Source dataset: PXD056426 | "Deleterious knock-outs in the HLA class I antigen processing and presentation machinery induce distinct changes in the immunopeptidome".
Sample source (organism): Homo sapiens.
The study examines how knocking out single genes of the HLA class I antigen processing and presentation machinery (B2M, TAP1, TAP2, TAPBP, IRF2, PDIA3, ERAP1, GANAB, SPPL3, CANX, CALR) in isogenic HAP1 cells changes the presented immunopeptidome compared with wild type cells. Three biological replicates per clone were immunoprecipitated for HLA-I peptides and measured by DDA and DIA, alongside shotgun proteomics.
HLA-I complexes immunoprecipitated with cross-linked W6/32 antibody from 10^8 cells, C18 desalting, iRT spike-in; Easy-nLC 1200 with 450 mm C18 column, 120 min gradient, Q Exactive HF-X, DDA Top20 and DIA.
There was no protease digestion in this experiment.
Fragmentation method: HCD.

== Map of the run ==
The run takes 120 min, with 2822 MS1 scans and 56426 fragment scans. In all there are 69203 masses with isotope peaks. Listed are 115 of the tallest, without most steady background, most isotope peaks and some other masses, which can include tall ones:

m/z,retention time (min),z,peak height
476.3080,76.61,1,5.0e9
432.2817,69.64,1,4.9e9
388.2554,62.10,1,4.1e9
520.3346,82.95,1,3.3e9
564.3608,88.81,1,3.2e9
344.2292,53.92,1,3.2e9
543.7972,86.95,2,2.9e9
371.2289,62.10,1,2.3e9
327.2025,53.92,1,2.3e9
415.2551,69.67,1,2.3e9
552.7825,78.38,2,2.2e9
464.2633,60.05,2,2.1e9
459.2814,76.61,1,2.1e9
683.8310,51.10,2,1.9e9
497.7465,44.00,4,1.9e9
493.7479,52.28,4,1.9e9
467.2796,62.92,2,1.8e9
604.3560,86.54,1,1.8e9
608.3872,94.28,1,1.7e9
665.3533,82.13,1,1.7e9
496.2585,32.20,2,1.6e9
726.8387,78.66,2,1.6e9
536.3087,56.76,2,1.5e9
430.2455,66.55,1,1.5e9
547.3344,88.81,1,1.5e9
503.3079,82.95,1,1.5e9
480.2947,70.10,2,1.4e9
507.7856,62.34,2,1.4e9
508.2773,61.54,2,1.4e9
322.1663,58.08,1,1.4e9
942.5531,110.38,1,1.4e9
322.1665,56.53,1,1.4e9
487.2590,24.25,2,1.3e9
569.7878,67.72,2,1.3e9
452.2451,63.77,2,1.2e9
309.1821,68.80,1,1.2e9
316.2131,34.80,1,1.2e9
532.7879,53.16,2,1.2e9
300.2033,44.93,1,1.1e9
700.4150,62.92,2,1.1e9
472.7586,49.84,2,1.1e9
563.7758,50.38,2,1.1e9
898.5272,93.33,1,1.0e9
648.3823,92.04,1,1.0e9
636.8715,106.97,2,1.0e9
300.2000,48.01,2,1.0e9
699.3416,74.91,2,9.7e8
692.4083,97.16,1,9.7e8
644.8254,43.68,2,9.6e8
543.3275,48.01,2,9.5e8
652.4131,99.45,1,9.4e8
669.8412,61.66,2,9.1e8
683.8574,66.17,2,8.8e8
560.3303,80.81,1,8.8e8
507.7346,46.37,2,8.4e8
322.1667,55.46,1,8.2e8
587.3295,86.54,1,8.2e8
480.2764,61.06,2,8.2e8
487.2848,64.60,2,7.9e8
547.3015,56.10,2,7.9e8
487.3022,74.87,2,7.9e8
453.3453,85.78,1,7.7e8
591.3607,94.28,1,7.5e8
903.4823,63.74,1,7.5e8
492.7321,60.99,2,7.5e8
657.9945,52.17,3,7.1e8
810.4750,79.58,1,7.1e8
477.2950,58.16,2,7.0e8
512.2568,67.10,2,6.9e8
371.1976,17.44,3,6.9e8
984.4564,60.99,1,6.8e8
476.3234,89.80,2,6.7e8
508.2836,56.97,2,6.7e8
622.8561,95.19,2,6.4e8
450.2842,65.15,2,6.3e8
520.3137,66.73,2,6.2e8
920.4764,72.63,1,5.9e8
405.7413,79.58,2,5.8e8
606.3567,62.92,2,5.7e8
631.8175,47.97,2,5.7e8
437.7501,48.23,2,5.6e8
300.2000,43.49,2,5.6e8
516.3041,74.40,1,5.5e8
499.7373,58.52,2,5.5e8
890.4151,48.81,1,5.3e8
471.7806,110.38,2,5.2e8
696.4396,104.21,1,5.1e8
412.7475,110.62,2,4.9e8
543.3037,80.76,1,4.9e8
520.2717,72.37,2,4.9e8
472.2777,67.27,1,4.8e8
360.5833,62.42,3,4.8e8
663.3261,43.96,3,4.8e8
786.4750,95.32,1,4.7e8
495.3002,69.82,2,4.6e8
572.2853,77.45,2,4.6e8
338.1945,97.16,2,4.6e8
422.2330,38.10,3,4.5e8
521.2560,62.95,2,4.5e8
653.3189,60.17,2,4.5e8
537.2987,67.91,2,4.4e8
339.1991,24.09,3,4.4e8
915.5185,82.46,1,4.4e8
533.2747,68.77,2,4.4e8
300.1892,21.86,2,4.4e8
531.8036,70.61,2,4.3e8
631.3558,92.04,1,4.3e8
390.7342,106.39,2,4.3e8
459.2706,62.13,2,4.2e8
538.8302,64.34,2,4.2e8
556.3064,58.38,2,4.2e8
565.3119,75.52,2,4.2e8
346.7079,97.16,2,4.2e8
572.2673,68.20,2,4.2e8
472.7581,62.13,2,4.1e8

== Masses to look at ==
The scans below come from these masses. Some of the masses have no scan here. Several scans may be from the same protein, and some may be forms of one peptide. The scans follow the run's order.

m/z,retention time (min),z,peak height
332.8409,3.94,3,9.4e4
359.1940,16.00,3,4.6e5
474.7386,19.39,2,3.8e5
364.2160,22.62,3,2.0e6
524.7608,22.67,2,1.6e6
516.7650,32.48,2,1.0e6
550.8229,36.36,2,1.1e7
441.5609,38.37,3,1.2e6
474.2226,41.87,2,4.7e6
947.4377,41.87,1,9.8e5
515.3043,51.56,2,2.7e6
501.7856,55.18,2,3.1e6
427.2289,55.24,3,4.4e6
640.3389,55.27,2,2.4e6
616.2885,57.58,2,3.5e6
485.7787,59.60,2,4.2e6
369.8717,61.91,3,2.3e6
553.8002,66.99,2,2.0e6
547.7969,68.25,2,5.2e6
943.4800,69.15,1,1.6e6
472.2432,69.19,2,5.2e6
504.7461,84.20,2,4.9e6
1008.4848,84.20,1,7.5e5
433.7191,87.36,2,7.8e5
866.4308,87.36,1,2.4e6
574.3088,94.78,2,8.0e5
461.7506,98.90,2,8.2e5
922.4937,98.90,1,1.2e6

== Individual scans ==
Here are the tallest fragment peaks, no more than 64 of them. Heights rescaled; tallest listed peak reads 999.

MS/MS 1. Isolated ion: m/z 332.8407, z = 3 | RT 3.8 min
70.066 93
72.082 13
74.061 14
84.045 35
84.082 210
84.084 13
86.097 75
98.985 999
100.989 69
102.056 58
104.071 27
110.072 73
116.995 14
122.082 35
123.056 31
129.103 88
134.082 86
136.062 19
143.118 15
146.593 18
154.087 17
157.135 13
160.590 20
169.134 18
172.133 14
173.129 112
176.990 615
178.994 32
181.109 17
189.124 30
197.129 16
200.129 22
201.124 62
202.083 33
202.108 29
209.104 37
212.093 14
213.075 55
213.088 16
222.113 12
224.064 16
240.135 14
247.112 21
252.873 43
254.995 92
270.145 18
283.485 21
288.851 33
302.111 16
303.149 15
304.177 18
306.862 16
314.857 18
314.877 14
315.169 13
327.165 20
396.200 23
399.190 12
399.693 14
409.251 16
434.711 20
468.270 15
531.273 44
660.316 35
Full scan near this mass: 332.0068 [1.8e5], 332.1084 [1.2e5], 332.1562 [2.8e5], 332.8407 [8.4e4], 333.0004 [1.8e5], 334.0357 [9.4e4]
Labelled peaks:
- P immonium, 70.066
- E-H2O immonium, 84.045
- K-NH3 immonium, 84.082
- E immonium, 102.056
- H immonium, 110.072
- b3-NH3^2, 160.590
- y3^2, 202.108
- y2, 247.112
- prec-NH3^3, 327.165
- y7^2, 399.190
- y8^2, 434.711
- y5, 531.273
- y6, 660.316
Assignment: KAHEGARPM
Confidence in the match: very likely
From: Coronin-1C (CORO1C, Q9ULV4) (or a close relative)

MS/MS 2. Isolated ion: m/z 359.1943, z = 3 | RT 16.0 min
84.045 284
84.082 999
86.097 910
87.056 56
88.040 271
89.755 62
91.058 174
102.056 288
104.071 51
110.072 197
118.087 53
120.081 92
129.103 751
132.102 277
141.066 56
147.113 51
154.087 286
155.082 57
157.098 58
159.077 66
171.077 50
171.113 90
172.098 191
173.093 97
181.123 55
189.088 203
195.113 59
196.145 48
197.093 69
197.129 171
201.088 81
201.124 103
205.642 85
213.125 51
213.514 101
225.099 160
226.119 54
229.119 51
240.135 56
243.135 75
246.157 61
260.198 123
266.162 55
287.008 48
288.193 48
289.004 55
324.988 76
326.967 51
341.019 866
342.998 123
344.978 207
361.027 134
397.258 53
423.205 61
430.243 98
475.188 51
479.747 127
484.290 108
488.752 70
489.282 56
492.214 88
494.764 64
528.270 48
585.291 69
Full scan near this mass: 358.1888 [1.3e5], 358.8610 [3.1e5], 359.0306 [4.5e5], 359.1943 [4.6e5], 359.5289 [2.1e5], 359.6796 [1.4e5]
Labelled peaks: none
Assignment: none found

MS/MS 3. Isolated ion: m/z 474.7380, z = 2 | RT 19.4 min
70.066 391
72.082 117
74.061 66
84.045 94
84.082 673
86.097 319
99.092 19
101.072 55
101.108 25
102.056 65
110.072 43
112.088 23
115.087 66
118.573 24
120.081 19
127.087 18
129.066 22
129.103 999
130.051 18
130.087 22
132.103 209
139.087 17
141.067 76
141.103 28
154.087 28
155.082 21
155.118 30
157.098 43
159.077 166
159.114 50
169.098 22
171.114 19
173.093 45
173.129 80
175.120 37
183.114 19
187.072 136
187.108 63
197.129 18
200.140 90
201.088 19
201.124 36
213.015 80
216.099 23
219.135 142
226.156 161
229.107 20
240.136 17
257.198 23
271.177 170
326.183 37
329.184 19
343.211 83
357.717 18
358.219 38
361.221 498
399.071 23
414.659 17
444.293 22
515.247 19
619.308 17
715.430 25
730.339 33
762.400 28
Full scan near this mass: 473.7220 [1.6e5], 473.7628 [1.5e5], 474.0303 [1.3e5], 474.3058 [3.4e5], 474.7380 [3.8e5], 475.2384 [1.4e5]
Labelled peaks:
- E-H2O immonium, 84.045
- K-NH3 immonium, 84.082
- L/I immonium, 86.097
- Q immonium, 101.072
- K immonium, 101.108
- E immonium, 102.056
- y1, 132.103
- a2, 159.077
- b2, 187.072
- y2-H2O, 201.124
- y2, 219.135
- y3-H2O, 329.184
- b5, 515.247
- b7, 730.339
- y7, 762.400
Assignment: GEAKESQSI
Confidence in the match: near certain
From: Ankyrin repeat domain-containing protein 18A (ANKRD18A, Q8IVF6) (or a close relative)

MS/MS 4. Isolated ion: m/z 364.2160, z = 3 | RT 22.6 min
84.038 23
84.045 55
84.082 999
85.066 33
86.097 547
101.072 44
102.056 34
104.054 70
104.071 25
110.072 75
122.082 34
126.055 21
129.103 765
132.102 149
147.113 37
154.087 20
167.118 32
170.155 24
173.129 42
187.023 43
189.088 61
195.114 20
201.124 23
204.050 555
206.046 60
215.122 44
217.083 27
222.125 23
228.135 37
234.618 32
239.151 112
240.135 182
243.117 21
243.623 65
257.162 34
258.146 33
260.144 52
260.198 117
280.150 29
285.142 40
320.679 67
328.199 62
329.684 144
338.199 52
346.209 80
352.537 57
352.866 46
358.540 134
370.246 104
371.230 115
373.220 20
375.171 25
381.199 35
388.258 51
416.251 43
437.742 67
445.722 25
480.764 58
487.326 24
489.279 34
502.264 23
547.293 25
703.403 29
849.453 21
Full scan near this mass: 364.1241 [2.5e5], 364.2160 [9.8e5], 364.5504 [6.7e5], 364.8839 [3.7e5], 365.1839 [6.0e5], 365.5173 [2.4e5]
Labelled peaks:
- Q-NH3 immonium, 84.045
- K-NH3 immonium, 84.082
- L/I immonium, 86.097
- Q immonium, 101.072
- M immonium, 104.054
- y1, 132.102
- b2-NH3, 243.117
- b4-NH3^2, 243.623
- b2, 260.144
- y2, 260.198
- prec-NH3^3, 358.540
- y3-H2O, 370.246
- y3-NH3, 371.230
- int. MKD, 375.171
- y3, 388.258
- y7^2, 416.251
- y4, 487.326
- y6, 703.403
Assignment: KMKDTVQKL
Confidence in the match: near certain
From: Kinetochore protein Nuf2 (NUF2, Q9BZD4)

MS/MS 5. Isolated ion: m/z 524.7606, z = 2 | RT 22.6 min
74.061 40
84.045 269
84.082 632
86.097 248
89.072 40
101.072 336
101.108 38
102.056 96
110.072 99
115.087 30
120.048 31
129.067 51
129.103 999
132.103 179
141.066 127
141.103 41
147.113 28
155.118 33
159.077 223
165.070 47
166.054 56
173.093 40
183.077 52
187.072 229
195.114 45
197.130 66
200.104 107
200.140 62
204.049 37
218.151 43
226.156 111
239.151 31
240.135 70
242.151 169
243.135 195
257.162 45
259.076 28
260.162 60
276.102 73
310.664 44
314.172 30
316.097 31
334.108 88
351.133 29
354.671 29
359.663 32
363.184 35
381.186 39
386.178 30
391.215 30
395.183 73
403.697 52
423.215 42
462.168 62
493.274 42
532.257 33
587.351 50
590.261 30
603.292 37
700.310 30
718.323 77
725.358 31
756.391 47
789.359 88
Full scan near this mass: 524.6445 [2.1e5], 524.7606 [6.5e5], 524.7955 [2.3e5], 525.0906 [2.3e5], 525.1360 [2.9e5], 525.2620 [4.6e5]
Labelled peaks:
- E-H2O immonium, 84.045
- K-NH3 immonium, 84.082
- L/I immonium, 86.097
- Q immonium, 101.072
- K immonium, 101.108
- E immonium, 102.056
- y1, 132.103
- a2, 159.077
- b2, 187.072
- y2-H2O, 242.151
- y2-NH3, 243.135
- y2, 260.162
- y3-NH3, 314.172
- b3-H2O, 316.097
- b3, 334.108
- b6^2, 359.663
- b7-H2O^2, 386.178
- b7^2, 395.183
- y7-NH3^2, 423.215
- b4, 462.168
- int. M[Oxidation]QKQ, 532.257
- y5, 587.351
- b5, 590.261
- b6-H2O, 700.310
- b6, 718.323
- b7-CH4SO, 725.358
- b7, 789.359
Assignment: GEM[Oxidation]QKQAQL
Confidence in the match: near certain
From: Ribosome biogenesis protein BMS1 homolog (BMS1, Q14692)

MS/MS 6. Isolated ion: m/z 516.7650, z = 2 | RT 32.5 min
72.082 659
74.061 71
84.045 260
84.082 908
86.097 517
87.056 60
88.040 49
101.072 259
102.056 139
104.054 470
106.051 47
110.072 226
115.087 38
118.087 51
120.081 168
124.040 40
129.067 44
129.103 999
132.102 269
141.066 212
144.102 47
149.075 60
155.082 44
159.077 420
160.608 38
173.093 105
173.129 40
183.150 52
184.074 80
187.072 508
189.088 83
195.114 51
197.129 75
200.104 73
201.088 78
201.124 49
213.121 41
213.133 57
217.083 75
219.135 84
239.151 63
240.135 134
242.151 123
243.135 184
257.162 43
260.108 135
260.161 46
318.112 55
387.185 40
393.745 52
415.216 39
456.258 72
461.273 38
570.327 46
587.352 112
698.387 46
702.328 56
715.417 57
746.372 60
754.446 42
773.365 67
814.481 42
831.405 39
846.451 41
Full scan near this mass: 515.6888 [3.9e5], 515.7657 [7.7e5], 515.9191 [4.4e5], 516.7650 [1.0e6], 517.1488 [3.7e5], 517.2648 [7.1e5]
Relative to scan 5, the neutral mass is about 15.99 Da lighter. Shared peaks include scan 5's b2, y1, y2 and y5. Shifted by that mass, divided by the ion's charge: that scan's b3 to 318.112, b6 to 702.328, b7 to 773.365, b7^2 to 387.185.
Labelled peaks:
- E-H2O immonium, 84.045
- K-NH3 immonium, 84.082
- L/I immonium, 86.097
- Q immonium, 101.072
- E immonium, 102.056
- M immonium, 104.054
- y1, 132.102
- a2, 159.077
- b2, 187.072
- y2-H2O, 242.151
- y2-NH3, 243.135
- y2, 260.161
- b3, 318.112
- b7^2, 387.185
- y7-NH3^2, 415.216
- int. QKQA, 456.258
- y5-NH3, 570.327
- y5, 587.352
- y6-NH3, 698.387
- b6, 702.328
- y6, 715.417
- b7, 773.365
- y7, 846.451
Assignment: GEMQKQAQL
Confidence in the match: near certain
From: Ribosome biogenesis protein BMS1 homolog (BMS1, Q14692)

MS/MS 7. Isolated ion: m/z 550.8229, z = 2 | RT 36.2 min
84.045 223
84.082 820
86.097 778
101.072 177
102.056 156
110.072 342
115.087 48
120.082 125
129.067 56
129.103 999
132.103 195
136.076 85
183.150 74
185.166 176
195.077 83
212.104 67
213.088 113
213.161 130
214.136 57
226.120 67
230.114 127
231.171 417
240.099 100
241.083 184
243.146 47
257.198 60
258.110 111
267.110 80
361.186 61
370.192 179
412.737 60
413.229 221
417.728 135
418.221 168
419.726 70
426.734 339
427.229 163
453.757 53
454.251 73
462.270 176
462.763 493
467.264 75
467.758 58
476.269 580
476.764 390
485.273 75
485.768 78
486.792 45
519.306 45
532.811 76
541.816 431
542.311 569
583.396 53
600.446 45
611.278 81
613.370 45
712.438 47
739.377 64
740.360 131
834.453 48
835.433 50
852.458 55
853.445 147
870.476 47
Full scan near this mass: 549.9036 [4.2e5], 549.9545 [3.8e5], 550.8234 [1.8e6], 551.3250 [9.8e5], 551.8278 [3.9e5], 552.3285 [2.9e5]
Labelled peaks:
- E-H2O immonium, 84.045
- K-NH3 immonium, 84.082
- L/I immonium, 86.097
- a1, 101.072
- E immonium, 102.056
- y1, 132.103
- y2-H2O, 213.161
- a2, 230.114
- y2, 231.171
- b2-H2O, 240.099
- b2-NH3, 241.083
- int. NK, 243.146
- int. KK, 257.198
- b2, 258.110
- b6-H2O^2, 370.192
- b7-H2O^2, 426.734
- b7-NH3^2, 427.229
- b8-H2O^2, 476.269
- b8-NH3^2, 476.764
- b8^2, 485.273
- y8^2, 486.792
- prec-H2O^2, 541.816
- prec-NH3^2, 542.311
- y5, 600.446
- b5-H2O, 611.278
- b6-H2O, 739.377
- b6-NH3, 740.360
- b7-H2O, 852.458
- b7-NH3, 853.445
- b7, 870.476
Assignment: QEENKKIVL
Confidence in the match: near certain
From: Threonylcarbamoyladenosine tRNA methylthiotransferase (CDKAL1, Q5VV42)

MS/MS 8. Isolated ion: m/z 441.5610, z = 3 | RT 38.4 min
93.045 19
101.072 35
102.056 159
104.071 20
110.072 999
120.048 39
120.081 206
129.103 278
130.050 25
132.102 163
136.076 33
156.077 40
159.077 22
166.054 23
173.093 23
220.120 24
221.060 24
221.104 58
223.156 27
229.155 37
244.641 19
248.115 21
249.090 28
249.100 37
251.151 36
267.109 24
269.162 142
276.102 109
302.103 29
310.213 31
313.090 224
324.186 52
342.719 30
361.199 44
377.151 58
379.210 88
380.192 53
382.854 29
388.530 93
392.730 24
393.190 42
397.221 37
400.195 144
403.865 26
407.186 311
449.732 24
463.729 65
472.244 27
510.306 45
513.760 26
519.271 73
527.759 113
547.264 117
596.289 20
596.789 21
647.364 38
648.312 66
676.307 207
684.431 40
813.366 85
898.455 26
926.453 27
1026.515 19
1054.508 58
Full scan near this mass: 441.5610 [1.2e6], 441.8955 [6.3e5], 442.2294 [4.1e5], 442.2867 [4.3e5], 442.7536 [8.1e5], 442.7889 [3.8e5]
Labelled peaks:
- Q immonium, 101.072
- E immonium, 102.056
- H immonium, 110.072
- F immonium, 120.081
- y1, 132.102
- int. EH-H2O, 249.100
- y2-H2O, 251.151
- int. EH, 267.109
- y2, 269.162
- y5^2, 324.186
- y3-H2O, 379.210
- y3-NH3, 380.192
- y3, 397.221
- b3, 400.195
- b6^2, 407.186
- b7^2, 463.729
- y4, 510.306
- a4, 519.271
- b8^2, 527.759
- b4, 547.264
- b9^2, 596.289
- b9^2 13C, 596.789
- y5, 647.364
- a5, 648.312
- b5, 676.307
- b6, 813.366
- a7, 898.455
- b7, 926.453
- a8, 1026.515
- b8, 1054.508
Assignment: RENFEHIQHI
Confidence in the match: near certain
From: Schlafen family member 11 (SLFN11, Q7Z7L1)

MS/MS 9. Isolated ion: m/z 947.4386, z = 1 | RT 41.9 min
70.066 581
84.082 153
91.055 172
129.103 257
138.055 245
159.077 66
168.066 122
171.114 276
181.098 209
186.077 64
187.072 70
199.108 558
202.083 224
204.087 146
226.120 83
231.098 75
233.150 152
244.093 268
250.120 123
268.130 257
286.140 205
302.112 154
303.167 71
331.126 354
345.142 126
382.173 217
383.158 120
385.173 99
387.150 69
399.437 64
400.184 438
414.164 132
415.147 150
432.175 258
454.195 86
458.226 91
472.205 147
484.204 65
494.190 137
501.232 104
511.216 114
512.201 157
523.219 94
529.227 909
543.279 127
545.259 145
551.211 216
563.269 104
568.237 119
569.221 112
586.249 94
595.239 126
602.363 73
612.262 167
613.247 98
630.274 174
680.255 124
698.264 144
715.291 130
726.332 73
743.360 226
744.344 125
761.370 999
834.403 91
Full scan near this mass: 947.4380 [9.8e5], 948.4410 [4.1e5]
Labelled peaks:
- P immonium, 70.066
- a2, 159.077
- b2, 187.072
- y2, 233.150
- int. PTS-H2O, 268.130
- int. PTS, 286.140
- int. SNE, 331.126
- int. NET, 345.142
- b4, 385.173
- int. PTSN, 400.184
- int. TSNE, 432.175
- b5-H2O, 454.195
- y4-H2O, 458.226
- b5, 472.205
- int. PTSNE, 529.227
- y5-H2O, 545.259
- y5, 563.269
- b6-H2O, 568.237
- b6-NH3, 569.221
- b6, 586.249
- int. PTSNET, 630.274
- b7-NH3, 698.264
- b7, 715.291
- y7-H2O, 743.360
- y7-NH3, 744.344
- y7, 761.370
Assignment: GEPTSNETL
Confidence in the match: near certain
From: Protein smoothened (SMO, Q99835)

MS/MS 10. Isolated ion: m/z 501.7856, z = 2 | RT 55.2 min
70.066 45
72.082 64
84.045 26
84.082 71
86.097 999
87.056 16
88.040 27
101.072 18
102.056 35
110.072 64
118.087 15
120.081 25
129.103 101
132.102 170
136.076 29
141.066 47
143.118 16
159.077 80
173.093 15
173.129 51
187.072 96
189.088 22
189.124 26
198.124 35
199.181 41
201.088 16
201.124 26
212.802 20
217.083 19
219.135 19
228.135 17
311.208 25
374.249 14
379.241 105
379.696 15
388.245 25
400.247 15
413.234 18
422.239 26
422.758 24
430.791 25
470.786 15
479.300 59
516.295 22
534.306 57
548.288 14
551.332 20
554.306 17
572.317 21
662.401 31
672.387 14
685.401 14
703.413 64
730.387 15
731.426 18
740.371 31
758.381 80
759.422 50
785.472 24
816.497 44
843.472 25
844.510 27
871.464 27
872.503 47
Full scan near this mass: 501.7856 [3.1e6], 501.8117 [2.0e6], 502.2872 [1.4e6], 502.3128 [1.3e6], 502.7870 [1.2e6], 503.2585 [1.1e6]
Labelled peaks:
- E-H2O immonium, 84.045
- L/I immonium, 86.097
- Q immonium, 101.072
- E immonium, 102.056
- y1, 132.102
- a2, 159.077
- int. IS-CO, 173.129
- b2, 187.072
- int. IS, 201.124
- b7^2, 379.696
- y6-H2O, 685.401
- y6, 703.413
- a7, 730.387
- b7-H2O, 740.371
- b7, 758.381
- y7, 816.497
- a8, 843.472
- b8, 871.464
Assignment: GEISRQSIL
Confidence in the match: very likely
From: RNA cytidine acetyltransferase (NAT10, Q9H0A0)

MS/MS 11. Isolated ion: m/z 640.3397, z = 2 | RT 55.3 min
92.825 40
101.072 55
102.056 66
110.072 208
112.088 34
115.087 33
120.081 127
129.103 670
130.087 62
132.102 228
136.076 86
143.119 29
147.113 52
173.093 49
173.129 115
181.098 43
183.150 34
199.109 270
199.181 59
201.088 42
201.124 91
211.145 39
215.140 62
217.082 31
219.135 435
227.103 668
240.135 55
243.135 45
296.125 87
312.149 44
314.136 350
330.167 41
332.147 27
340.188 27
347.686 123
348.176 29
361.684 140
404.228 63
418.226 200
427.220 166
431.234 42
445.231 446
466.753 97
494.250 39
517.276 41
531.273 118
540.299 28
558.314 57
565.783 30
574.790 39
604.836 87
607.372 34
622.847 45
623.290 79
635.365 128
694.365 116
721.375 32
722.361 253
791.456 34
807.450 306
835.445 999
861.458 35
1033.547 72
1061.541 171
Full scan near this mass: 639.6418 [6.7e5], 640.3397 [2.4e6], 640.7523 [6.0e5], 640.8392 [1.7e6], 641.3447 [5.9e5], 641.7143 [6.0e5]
Labelled peaks:
- E immonium, 102.056
- H immonium, 110.072
- R-NH3 immonium, 112.088
- y1, 132.102
- a2, 173.093
- int. LP-CO, 183.150
- int. PE-CO, 199.109
- b2, 201.088
- y2-H2O, 201.124
- int. LP, 211.145
- int. ES, 217.082
- y2, 219.135
- int. PE, 227.103
- int. PES-H2O, 296.125
- b5^2, 312.149
- int. PES, 314.136
- y3-H2O, 330.167
- int. LPE, 340.188
- y3, 348.176
- b6^2, 361.684
- b7^2, 418.226
- y4-H2O, 427.220
- y4, 445.231
- b8^2, 466.753
- b4, 494.250
- b9^2, 531.273
- y9^2, 540.299
- y5, 558.314
- b10-H2O^2, 565.783
- b10^2, 574.790
- b5, 623.290
- a6, 694.365
- b6, 722.361
- a7, 807.450
- b7, 835.445
- a9, 1033.547
- b9, 1061.541
Assignment: AEHREVLPESL
Confidence in the match: near certain
From: HAUS augmin-like complex subunit 6 (HAUS6, Q7Z4H7)

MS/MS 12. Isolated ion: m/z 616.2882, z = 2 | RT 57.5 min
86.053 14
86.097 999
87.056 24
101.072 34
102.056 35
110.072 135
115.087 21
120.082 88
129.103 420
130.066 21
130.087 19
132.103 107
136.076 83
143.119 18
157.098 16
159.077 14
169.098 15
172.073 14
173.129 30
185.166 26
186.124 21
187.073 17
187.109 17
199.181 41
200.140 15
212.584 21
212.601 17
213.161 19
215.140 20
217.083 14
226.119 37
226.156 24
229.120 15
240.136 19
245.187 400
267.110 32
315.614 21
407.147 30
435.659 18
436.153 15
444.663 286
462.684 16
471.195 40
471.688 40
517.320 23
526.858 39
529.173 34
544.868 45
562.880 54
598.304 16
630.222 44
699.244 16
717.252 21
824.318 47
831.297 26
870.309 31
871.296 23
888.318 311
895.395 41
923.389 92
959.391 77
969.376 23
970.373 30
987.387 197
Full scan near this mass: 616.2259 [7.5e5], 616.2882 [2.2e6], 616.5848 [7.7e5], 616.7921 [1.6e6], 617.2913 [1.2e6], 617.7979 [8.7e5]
Labelled peaks:
- L/I immonium, 86.097
- N immonium, 87.056
- E immonium, 102.056
- H immonium, 110.072
- int. GV-CO, 129.103
- y1, 132.103
- int. GV, 157.098
- int. NG, 172.073
- int. VL-CO, 185.166
- int. VL, 213.161
- int. DT, 217.083
- y2, 245.187
- b2, 267.110
- b5^2, 315.614
- b7-H2O^2, 407.147
- b8-H2O^2, 435.659
- b8-NH3^2, 436.153
- b8^2, 444.663
- b4, 529.173
- b5, 630.222
- b6-H2O, 699.244
- b6, 717.252
- b8-CH4SO, 824.318
- b7, 831.297
- b8-H2O, 870.309
- b8-NH3, 871.296
- b8, 888.318
- b9-CH4SO, 923.389
- a9, 959.391
- b9-H2O, 969.376
- b9, 987.387
Assignment: HEM[Oxidation]DTSNGVLL
Confidence in the match: near certain
From: Coronin-1C (CORO1C, Q9ULV4)

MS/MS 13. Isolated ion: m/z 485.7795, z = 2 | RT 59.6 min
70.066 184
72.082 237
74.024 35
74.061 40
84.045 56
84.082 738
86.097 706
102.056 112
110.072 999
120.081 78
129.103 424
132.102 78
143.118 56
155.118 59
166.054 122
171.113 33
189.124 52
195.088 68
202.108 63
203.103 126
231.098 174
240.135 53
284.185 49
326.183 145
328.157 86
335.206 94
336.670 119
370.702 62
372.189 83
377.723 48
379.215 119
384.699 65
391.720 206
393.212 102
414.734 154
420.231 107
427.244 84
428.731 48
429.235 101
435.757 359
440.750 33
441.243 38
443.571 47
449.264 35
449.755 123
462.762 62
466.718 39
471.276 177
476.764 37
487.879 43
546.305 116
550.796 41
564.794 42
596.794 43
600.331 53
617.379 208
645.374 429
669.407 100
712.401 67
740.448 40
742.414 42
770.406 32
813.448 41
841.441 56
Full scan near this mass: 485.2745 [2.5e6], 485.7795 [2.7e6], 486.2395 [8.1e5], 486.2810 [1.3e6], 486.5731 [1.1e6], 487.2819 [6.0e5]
Labelled peaks:
- V immonium, 72.082
- E-H2O immonium, 84.045
- L/I immonium, 86.097
- E immonium, 102.056
- H immonium, 110.072
- F immonium, 120.081
- y1, 132.102
- y2-H2O, 171.113
- y2, 189.124
- y3, 326.183
- b6^2, 391.720
- b7^2, 420.231
- b4, 546.305
- a5, 617.379
- b5, 645.374
Assignment: RELFVHGL
Confidence in the match: very likely
From: Schlafen family member 11 (SLFN11, Q7Z7L1) (or a close relative)

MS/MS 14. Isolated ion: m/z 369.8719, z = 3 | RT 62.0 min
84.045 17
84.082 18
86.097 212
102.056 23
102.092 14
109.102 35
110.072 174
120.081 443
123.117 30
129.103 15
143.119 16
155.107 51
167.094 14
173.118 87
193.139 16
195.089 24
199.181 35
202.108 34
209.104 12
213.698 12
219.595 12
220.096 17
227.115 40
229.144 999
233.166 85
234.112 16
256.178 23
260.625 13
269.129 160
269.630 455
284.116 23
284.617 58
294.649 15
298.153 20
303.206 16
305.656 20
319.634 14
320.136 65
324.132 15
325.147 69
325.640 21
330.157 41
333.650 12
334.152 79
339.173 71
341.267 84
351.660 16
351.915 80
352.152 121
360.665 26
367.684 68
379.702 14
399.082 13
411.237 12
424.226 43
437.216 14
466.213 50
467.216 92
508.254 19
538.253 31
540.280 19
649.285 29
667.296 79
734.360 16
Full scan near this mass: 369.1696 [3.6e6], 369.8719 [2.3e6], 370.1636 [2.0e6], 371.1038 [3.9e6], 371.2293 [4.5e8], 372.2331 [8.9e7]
Labelled peaks:
- E-H2O immonium, 84.045
- L/I immonium, 86.097
- E immonium, 102.056
- H immonium, 110.072
- F immonium, 120.081
- y2-H2O, 209.104
- y2, 227.115
- a2, 233.166
- y3, 298.153
- int. GHE, 324.132
- y6^2, 339.173
- y7^2, 367.684
- y4, 411.237
- y8^2, 424.226
- int. LGHE, 437.216
- y5, 540.280
- y7, 734.360
Assignment: FLLGHEIAHA
Confidence in the match: near certain
From: Metalloendopeptidase OMA1, mitochondrial (OMA1, Q96E52)

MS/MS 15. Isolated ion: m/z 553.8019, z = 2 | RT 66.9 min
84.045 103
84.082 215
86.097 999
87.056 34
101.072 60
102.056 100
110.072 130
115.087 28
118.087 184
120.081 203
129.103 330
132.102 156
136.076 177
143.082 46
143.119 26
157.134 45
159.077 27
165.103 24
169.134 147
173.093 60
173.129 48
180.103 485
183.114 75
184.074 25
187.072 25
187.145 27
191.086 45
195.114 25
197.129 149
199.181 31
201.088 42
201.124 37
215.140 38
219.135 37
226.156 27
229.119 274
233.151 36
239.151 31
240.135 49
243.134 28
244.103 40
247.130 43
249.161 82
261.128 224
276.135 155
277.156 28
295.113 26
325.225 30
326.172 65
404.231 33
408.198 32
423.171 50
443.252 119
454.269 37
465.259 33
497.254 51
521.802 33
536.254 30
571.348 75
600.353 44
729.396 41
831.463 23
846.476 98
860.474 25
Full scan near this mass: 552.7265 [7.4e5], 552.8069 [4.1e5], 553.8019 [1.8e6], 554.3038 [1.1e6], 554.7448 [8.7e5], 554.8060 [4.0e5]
Labelled peaks:
- E-H2O immonium, 84.045
- K-NH3 immonium, 84.082
- L/I immonium, 86.097
- Q immonium, 101.072
- E immonium, 102.056
- y1, 118.087
- F immonium, 120.081
- b2-CH4SO, 197.129
- y2-H2O, 229.119
- y2, 247.130
- b2, 261.128
- int. KPV, 325.225
- int. PVE, 326.172
- int. FQK, 404.231
- b3, 408.198
- int. M[Oxidation]FQ, 423.171
- y4, 443.252
- int. KPVE, 454.269
- prec-CH4SO^2, 521.802
- b4, 536.254
- y5, 571.348
- b5-CH4SO, 600.353
- y7, 846.476
- b7, 860.474
Assignment: IM[Oxidation]FQKPVEV
Confidence in the match: near certain
From: Acyl-coenzyme A thioesterase 9, mitochondrial (ACOT9, Q9Y305)

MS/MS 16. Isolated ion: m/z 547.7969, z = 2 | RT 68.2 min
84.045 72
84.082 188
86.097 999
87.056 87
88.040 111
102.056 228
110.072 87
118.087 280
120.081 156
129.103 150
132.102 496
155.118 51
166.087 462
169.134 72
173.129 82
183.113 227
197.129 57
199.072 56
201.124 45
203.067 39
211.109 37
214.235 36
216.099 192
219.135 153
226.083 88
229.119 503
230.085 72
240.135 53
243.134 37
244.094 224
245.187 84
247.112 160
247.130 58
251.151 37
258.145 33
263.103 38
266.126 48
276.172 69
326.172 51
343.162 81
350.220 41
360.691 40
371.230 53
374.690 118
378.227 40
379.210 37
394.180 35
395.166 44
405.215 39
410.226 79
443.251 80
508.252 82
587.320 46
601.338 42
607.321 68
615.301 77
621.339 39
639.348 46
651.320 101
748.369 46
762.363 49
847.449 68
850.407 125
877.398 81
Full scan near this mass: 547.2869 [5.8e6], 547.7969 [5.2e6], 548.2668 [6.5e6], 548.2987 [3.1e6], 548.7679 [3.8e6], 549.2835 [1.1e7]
Labelled peaks:
- E-H2O immonium, 84.045
- L/I immonium, 86.097
- a1, 87.056
- E immonium, 102.056
- H immonium, 110.072
- y1, 132.102
- a2, 216.099
- b2-H2O, 226.083
- b2, 244.094
- y2, 245.187
- b3, 343.162
- int. VLH, 350.220
- int. LHQ, 379.210
- int. HQE, 395.166
- int. LHQE, 508.252
- y5-H2O, 621.339
- y5, 639.348
- b7, 850.407
Assignment: NEVLHQELL
Confidence in the match: near certain
From: Ankyrin repeat domain-containing protein 18A (ANKRD18A, Q8IVF6) (or a close relative)
Apparently also in the isolation window: VM[Oxidation]FKEPVEV/2 at m/z 547.29, with y1 118.087, b2 247.112, y2 247.130, b3 394.180, y4 443.251, b5 651.320, b6 748.369

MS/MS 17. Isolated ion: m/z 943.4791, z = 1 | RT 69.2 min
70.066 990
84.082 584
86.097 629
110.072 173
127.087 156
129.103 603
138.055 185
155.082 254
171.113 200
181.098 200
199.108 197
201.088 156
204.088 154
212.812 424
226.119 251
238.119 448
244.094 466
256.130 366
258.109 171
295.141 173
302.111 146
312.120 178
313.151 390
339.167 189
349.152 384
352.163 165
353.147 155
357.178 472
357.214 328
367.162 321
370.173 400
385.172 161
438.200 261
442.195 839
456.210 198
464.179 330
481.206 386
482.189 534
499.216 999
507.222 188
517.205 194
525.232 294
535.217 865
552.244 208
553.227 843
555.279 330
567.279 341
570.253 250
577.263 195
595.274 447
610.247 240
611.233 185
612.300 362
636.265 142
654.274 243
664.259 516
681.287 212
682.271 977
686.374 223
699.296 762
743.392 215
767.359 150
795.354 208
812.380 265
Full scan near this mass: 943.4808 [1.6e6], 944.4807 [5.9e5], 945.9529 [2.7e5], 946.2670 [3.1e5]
Labelled peaks:
- P immonium, 70.066
- L/I immonium, 86.097
- b2, 201.088
- int. GPT-H2O, 238.119
- int. GPT, 256.130
- b3, 258.109
- int. PTN-H2O, 295.141
- int. PTN, 313.151
- int. NEI-H2O, 339.167
- int. NEI, 357.178
- int. GPTN, 370.173
- int. EGPT, 385.172
- b5-H2O, 438.200
- int. PTNE, 442.195
- b5, 456.210
- b6-H2O, 552.244
- b6-NH3, 553.227
- int. PTNEI, 555.279
- b6, 570.253
- b7-H2O, 681.287
- b7-NH3, 682.271
- y6, 686.374
- b7, 699.296
- y7, 743.392
- b8-NH3, 795.354
- b8, 812.380
Assignment: AEGPTNEIL
Confidence in the match: near certain
From: Thrombospondin type-1 domain-containing protein 4 (THSD4, Q6ZMP0)

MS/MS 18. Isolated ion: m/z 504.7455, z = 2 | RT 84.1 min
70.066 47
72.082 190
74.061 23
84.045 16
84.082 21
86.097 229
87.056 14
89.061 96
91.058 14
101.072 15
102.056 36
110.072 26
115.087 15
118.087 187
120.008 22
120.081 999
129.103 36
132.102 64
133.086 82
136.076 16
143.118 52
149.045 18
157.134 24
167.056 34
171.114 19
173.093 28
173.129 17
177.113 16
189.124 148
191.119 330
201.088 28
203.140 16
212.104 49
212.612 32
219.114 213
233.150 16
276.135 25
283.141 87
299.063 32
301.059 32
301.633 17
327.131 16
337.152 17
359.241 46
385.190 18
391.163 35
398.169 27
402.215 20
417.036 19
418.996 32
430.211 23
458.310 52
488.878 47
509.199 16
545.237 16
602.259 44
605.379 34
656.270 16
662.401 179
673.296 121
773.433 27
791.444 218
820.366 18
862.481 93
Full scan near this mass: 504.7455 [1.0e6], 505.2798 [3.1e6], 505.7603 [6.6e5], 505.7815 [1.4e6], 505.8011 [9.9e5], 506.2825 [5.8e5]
Labelled peaks:
- P immonium, 70.066
- V immonium, 72.082
- Q-NH3 immonium, 84.045
- N immonium, 87.056
- Q immonium, 101.072
- y1, 118.087
- F immonium, 120.081
- y2-H2O, 171.114
- y2, 189.124
- int. PN, 212.104
- b2, 276.135
- int. PNA, 283.141
- int. DPN, 327.131
- b3, 391.163
- int. DPNA, 398.169
- int. PNAF, 430.211
- b5, 602.259
- b6-NH3, 656.270
- b6, 673.296
- b7, 820.366
Assignment: FQDPNAFAV
Confidence in the match: near certain
From: Protein NPAT (NPAT, Q14207)
Apparently also in the isolation window: FAEGFVRAL/2 at m/z 505.28, with y1 132.102, y2 203.140, b2 219.114, y3 359.241, y4 458.310, y5 605.379, y6 662.401, y7 791.444, y8 862.481

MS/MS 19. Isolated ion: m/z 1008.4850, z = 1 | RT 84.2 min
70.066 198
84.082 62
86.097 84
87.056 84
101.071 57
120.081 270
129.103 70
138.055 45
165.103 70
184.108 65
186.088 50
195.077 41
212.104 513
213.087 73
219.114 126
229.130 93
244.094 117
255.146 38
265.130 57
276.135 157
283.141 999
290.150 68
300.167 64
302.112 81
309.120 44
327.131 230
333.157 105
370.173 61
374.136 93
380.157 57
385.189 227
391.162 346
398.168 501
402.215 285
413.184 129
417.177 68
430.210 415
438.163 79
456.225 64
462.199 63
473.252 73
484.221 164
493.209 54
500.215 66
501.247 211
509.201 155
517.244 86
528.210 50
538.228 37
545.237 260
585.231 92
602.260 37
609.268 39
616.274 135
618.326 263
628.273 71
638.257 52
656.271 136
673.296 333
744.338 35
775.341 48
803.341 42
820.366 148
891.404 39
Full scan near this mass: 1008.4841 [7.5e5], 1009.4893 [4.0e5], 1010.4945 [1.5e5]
The same neutral mass as scan 18, in a different charge state and at about the same time. Recurring here: that scan's b2, b3, b5, b6 and b7.
Labelled peaks:
- P immonium, 70.066
- N immonium, 87.056
- Q immonium, 101.071
- F immonium, 120.081
- b2, 276.135
- int. PNA, 283.141
- int. AFA, 290.150
- int. DPN, 327.131
- int. NAF, 333.157
- b3, 391.162
- int. DPNA, 398.168
- int. PNAF, 430.210
- int. PNAFA, 501.247
- b5-NH3, 585.231
- b5, 602.260
- y6, 618.326
- b6-NH3, 656.271
- b6, 673.296
- b7-NH3, 803.341
- b7, 820.366
- b8, 891.404
Assignment: FQDPNAFAV
Confidence in the match: near certain
From: Protein NPAT (NPAT, Q14207)

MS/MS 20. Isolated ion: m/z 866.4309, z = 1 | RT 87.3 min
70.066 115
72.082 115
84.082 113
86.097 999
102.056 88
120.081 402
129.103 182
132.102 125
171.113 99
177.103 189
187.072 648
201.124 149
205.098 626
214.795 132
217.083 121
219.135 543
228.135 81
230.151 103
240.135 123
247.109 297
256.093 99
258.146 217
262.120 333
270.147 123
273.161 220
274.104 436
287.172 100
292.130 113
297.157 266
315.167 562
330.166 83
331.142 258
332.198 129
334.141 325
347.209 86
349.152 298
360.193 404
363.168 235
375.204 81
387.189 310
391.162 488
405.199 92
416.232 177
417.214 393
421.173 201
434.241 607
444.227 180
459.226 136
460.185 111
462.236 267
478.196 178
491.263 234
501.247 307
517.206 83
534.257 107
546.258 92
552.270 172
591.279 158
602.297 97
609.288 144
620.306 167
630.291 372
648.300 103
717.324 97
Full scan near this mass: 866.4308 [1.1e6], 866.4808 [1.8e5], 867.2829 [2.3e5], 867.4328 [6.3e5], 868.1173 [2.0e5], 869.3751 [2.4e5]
Labelled peaks:
- L/I immonium, 86.097
- E immonium, 102.056
- F immonium, 120.081
- y1, 132.102
- y2-H2O, 201.124
- y2, 219.135
- int. GIG, 228.135
- a3, 230.151
- int. GES-H2O, 256.093
- b3, 258.146
- int. GFG, 262.120
- int. GES, 274.104
- a4, 287.172
- b4-H2O, 297.157
- b4, 315.167
- y3-H2O, 330.166
- int. FGE, 334.141
- int. GIGF, 375.204
- y4-H2O, 387.189
- int. GFGE, 391.162
- y4, 405.199
- int. FGES, 421.173
- a5, 434.241
- b5-H2O, 444.227
- b5, 462.236
- b6-H2O, 501.247
- y5-H2O, 534.257
- y5, 552.270
- y6-H2O, 591.279
- y6, 609.288
- a7, 620.306
- b7-H2O, 630.291
- b7, 648.300
- b8-H2O, 717.324
Assignment: SGIGFGESL
Confidence in the match: near certain
From: Nuclear pore complex protein Nup153 (NUP153, P49790)

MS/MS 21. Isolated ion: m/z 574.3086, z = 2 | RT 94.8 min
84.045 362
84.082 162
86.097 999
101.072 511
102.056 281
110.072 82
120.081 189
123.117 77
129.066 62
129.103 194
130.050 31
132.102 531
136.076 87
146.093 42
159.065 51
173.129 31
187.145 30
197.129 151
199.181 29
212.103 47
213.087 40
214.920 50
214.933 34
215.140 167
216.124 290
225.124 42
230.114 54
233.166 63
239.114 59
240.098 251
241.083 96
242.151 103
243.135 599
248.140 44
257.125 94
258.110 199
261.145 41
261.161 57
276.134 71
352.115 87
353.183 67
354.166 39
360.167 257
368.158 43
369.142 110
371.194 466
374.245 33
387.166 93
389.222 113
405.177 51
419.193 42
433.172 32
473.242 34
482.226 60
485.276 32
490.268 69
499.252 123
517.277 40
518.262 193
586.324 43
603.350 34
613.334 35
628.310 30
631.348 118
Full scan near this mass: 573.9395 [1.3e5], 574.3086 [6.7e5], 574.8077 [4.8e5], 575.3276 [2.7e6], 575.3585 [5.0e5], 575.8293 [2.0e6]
Labelled peaks:
- E-H2O immonium, 84.045
- L/I immonium, 86.097
- Q immonium, 101.072
- E immonium, 102.056
- F immonium, 120.081
- y1, 132.102
- a2, 215.140
- b2-H2O, 225.124
- int. EQ-CO, 230.114
- int. FL-CO, 233.166
- int. EQ-H2O, 240.098
- int. LQ, 242.151
- b2, 243.135
- int. QF-CO, 248.140
- int. QQ, 257.125
- int. EQ, 258.110
- y2, 261.145
- int. FL, 261.161
- int. QF, 276.134
- b3-H2O, 353.183
- b3-NH3, 354.166
- b3, 371.194
- int. EQF-H2O, 387.166
- int. QFL, 389.222
- int. EQF, 405.177
- a4, 490.268
- y4-H2O, 499.252
- int. QFLQ, 517.277
- b4, 518.262
- a5, 603.350
- b5-H2O, 613.334
- b5, 631.348
Assignment: LEQFLQQEL
Confidence in the match: very likely
From: DNA-directed RNA polymerases I, II, and III subunit RPABC1 (POLR2E, P19388)

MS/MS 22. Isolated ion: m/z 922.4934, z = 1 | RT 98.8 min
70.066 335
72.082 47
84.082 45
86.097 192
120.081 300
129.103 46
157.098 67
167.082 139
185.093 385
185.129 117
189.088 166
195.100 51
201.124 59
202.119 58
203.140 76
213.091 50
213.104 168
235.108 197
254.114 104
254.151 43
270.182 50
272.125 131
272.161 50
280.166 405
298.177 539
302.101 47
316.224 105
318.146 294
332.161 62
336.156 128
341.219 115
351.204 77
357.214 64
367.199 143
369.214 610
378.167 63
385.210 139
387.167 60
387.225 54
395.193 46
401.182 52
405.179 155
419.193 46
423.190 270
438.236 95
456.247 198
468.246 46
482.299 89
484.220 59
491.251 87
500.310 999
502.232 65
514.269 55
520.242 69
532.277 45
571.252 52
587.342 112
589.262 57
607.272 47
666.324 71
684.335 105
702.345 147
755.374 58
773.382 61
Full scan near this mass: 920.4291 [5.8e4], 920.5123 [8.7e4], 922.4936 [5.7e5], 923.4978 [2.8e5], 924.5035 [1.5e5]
Labelled peaks:
- P immonium, 70.066
- L/I immonium, 86.097
- F immonium, 120.081
- y2-H2O, 185.129
- b2, 189.088
- y2, 203.140
- int. SPS-H2O, 254.114
- int. SLA-H2O, 254.151
- int. SPS, 272.125
- int. SLA, 272.161
- int. PSL-H2O, 280.166
- int. PSL, 298.177
- y3, 316.224
- int. FSP, 332.161
- b3, 336.156
- int. PSLA, 369.214
- int. SPSL, 385.210
- a4, 395.193
- b4-H2O, 405.179
- int. FSPS, 419.193
- b4, 423.190
- y5-H2O, 482.299
- y5, 500.310
- b5-H2O, 502.232
- b5, 520.242
- y6, 587.342
- b6-H2O, 589.262
- b6, 607.272
- b7-H2O, 702.345
- b8-H2O, 773.382
Assignment: STFSPSLAL
Confidence in the match: near certain
From: RNA cytidine acetyltransferase (NAT10, Q9H0A0)

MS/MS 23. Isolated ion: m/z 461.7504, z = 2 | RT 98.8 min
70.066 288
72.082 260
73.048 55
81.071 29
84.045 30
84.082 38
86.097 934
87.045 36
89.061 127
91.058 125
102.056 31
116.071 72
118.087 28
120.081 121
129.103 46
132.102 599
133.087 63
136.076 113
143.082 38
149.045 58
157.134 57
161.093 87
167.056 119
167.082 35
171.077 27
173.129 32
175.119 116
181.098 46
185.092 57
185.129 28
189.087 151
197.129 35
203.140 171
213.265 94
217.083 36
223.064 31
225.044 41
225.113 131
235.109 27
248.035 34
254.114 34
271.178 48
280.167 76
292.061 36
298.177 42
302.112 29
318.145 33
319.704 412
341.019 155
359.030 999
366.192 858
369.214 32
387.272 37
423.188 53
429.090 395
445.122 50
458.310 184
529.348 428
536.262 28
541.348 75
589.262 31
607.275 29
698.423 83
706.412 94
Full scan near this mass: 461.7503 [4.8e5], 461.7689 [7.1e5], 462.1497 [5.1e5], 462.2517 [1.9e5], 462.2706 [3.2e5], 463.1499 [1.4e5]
The same neutral mass as scan 22, in a different charge state and at about the same time. Recurring here: that scan's b2, b4, b6 and y2.
Labelled peaks:
- P immonium, 70.066
- L/I immonium, 86.097
- F immonium, 120.081
- y1, 132.102
- a2, 161.093
- b2-H2O, 171.077
- y2-H2O, 185.129
- b2, 189.087
- y2, 203.140
- int. PSL-H2O, 280.167
- int. PSL, 298.177
- b3-H2O, 318.145
- int. PSLA, 369.214
- b4, 423.188
- b6-H2O, 589.262
- b6, 607.275
Assignment: STFSPSLAL
Confidence in the match: near certain
From: RNA cytidine acetyltransferase (NAT10, Q9H0A0)

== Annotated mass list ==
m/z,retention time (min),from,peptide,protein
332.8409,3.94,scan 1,KAHEGARPM,CORO1C (or a close relative)
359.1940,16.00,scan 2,unknown,-
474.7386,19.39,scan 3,GEAKESQSI,ANKRD18A (or a close relative)
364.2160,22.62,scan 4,KMKDTVQKL,NUF2
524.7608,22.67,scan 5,GEM[Oxidation]QKQAQL,BMS1
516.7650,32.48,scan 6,GEMQKQAQL,BMS1
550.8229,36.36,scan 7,QEENKKIVL,CDKAL1
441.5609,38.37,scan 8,RENFEHIQHI,SLFN11
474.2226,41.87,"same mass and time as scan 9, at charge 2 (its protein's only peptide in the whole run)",GEPTSNETL,SMO (rests on one peptide)
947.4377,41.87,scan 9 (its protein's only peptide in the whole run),GEPTSNETL,SMO (rests on one peptide)
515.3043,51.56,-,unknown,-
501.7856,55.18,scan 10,GEISRQSIL,NAT10
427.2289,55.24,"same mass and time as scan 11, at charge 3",AEHREVLPESL,HAUS6
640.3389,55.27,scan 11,AEHREVLPESL,HAUS6
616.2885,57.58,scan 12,HEM[Oxidation]DTSNGVLL,CORO1C
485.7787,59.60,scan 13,RELFVHGL,SLFN11 (or a close relative)
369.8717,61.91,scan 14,FLLGHEIAHA,OMA1
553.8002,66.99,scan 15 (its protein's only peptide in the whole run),IM[Oxidation]FQKPVEV,ACOT9 (rests on one peptide)
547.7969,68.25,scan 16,NEVLHQELL,ANKRD18A (or a close relative)
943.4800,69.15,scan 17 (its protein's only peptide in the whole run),AEGPTNEIL,THSD4 (rests on one peptide)
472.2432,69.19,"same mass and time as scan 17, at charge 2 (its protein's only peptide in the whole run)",AEGPTNEIL,THSD4 (rests on one peptide)
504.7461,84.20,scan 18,FQDPNAFAV,NPAT
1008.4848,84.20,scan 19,FQDPNAFAV,NPAT
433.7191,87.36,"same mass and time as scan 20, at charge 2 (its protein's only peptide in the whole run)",SGIGFGESL,NUP153 (rests on one peptide)
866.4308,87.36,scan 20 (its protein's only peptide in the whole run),SGIGFGESL,NUP153 (rests on one peptide)
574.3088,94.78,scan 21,LEQFLQQEL,POLR2E
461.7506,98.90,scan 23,STFSPSLAL,NAT10
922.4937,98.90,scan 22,STFSPSLAL,NAT10

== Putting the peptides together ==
- Scans 1 and 12: 2 peptides of Coronin-1C (CORO1C, Q9ULV4). These scans cover residues 214-222 and 260-270 of its 474 residues. 1 of the peptides could also come from a close relative.
- Scans 3 and 16: 2 peptides of Ankyrin repeat domain-containing protein 18A (ANKRD18A, Q8IVF6). These scans cover residues 528-536 and 771-779 of its 992 residues. Each could also come from a close relative.
- Scans 8 and 13: 2 peptides of Schlafen family member 11 (SLFN11, Q7Z7L1). These scans cover residues 593-600 and 656-665 of its 901 residues. 1 of the peptides could also come from a close relative.
- Scans 10, 22 and 23: 2 peptides of RNA cytidine acetyltransferase (NAT10, Q9H0A0). These scans cover residues 583-591 and 784-792 of its 1025 residues.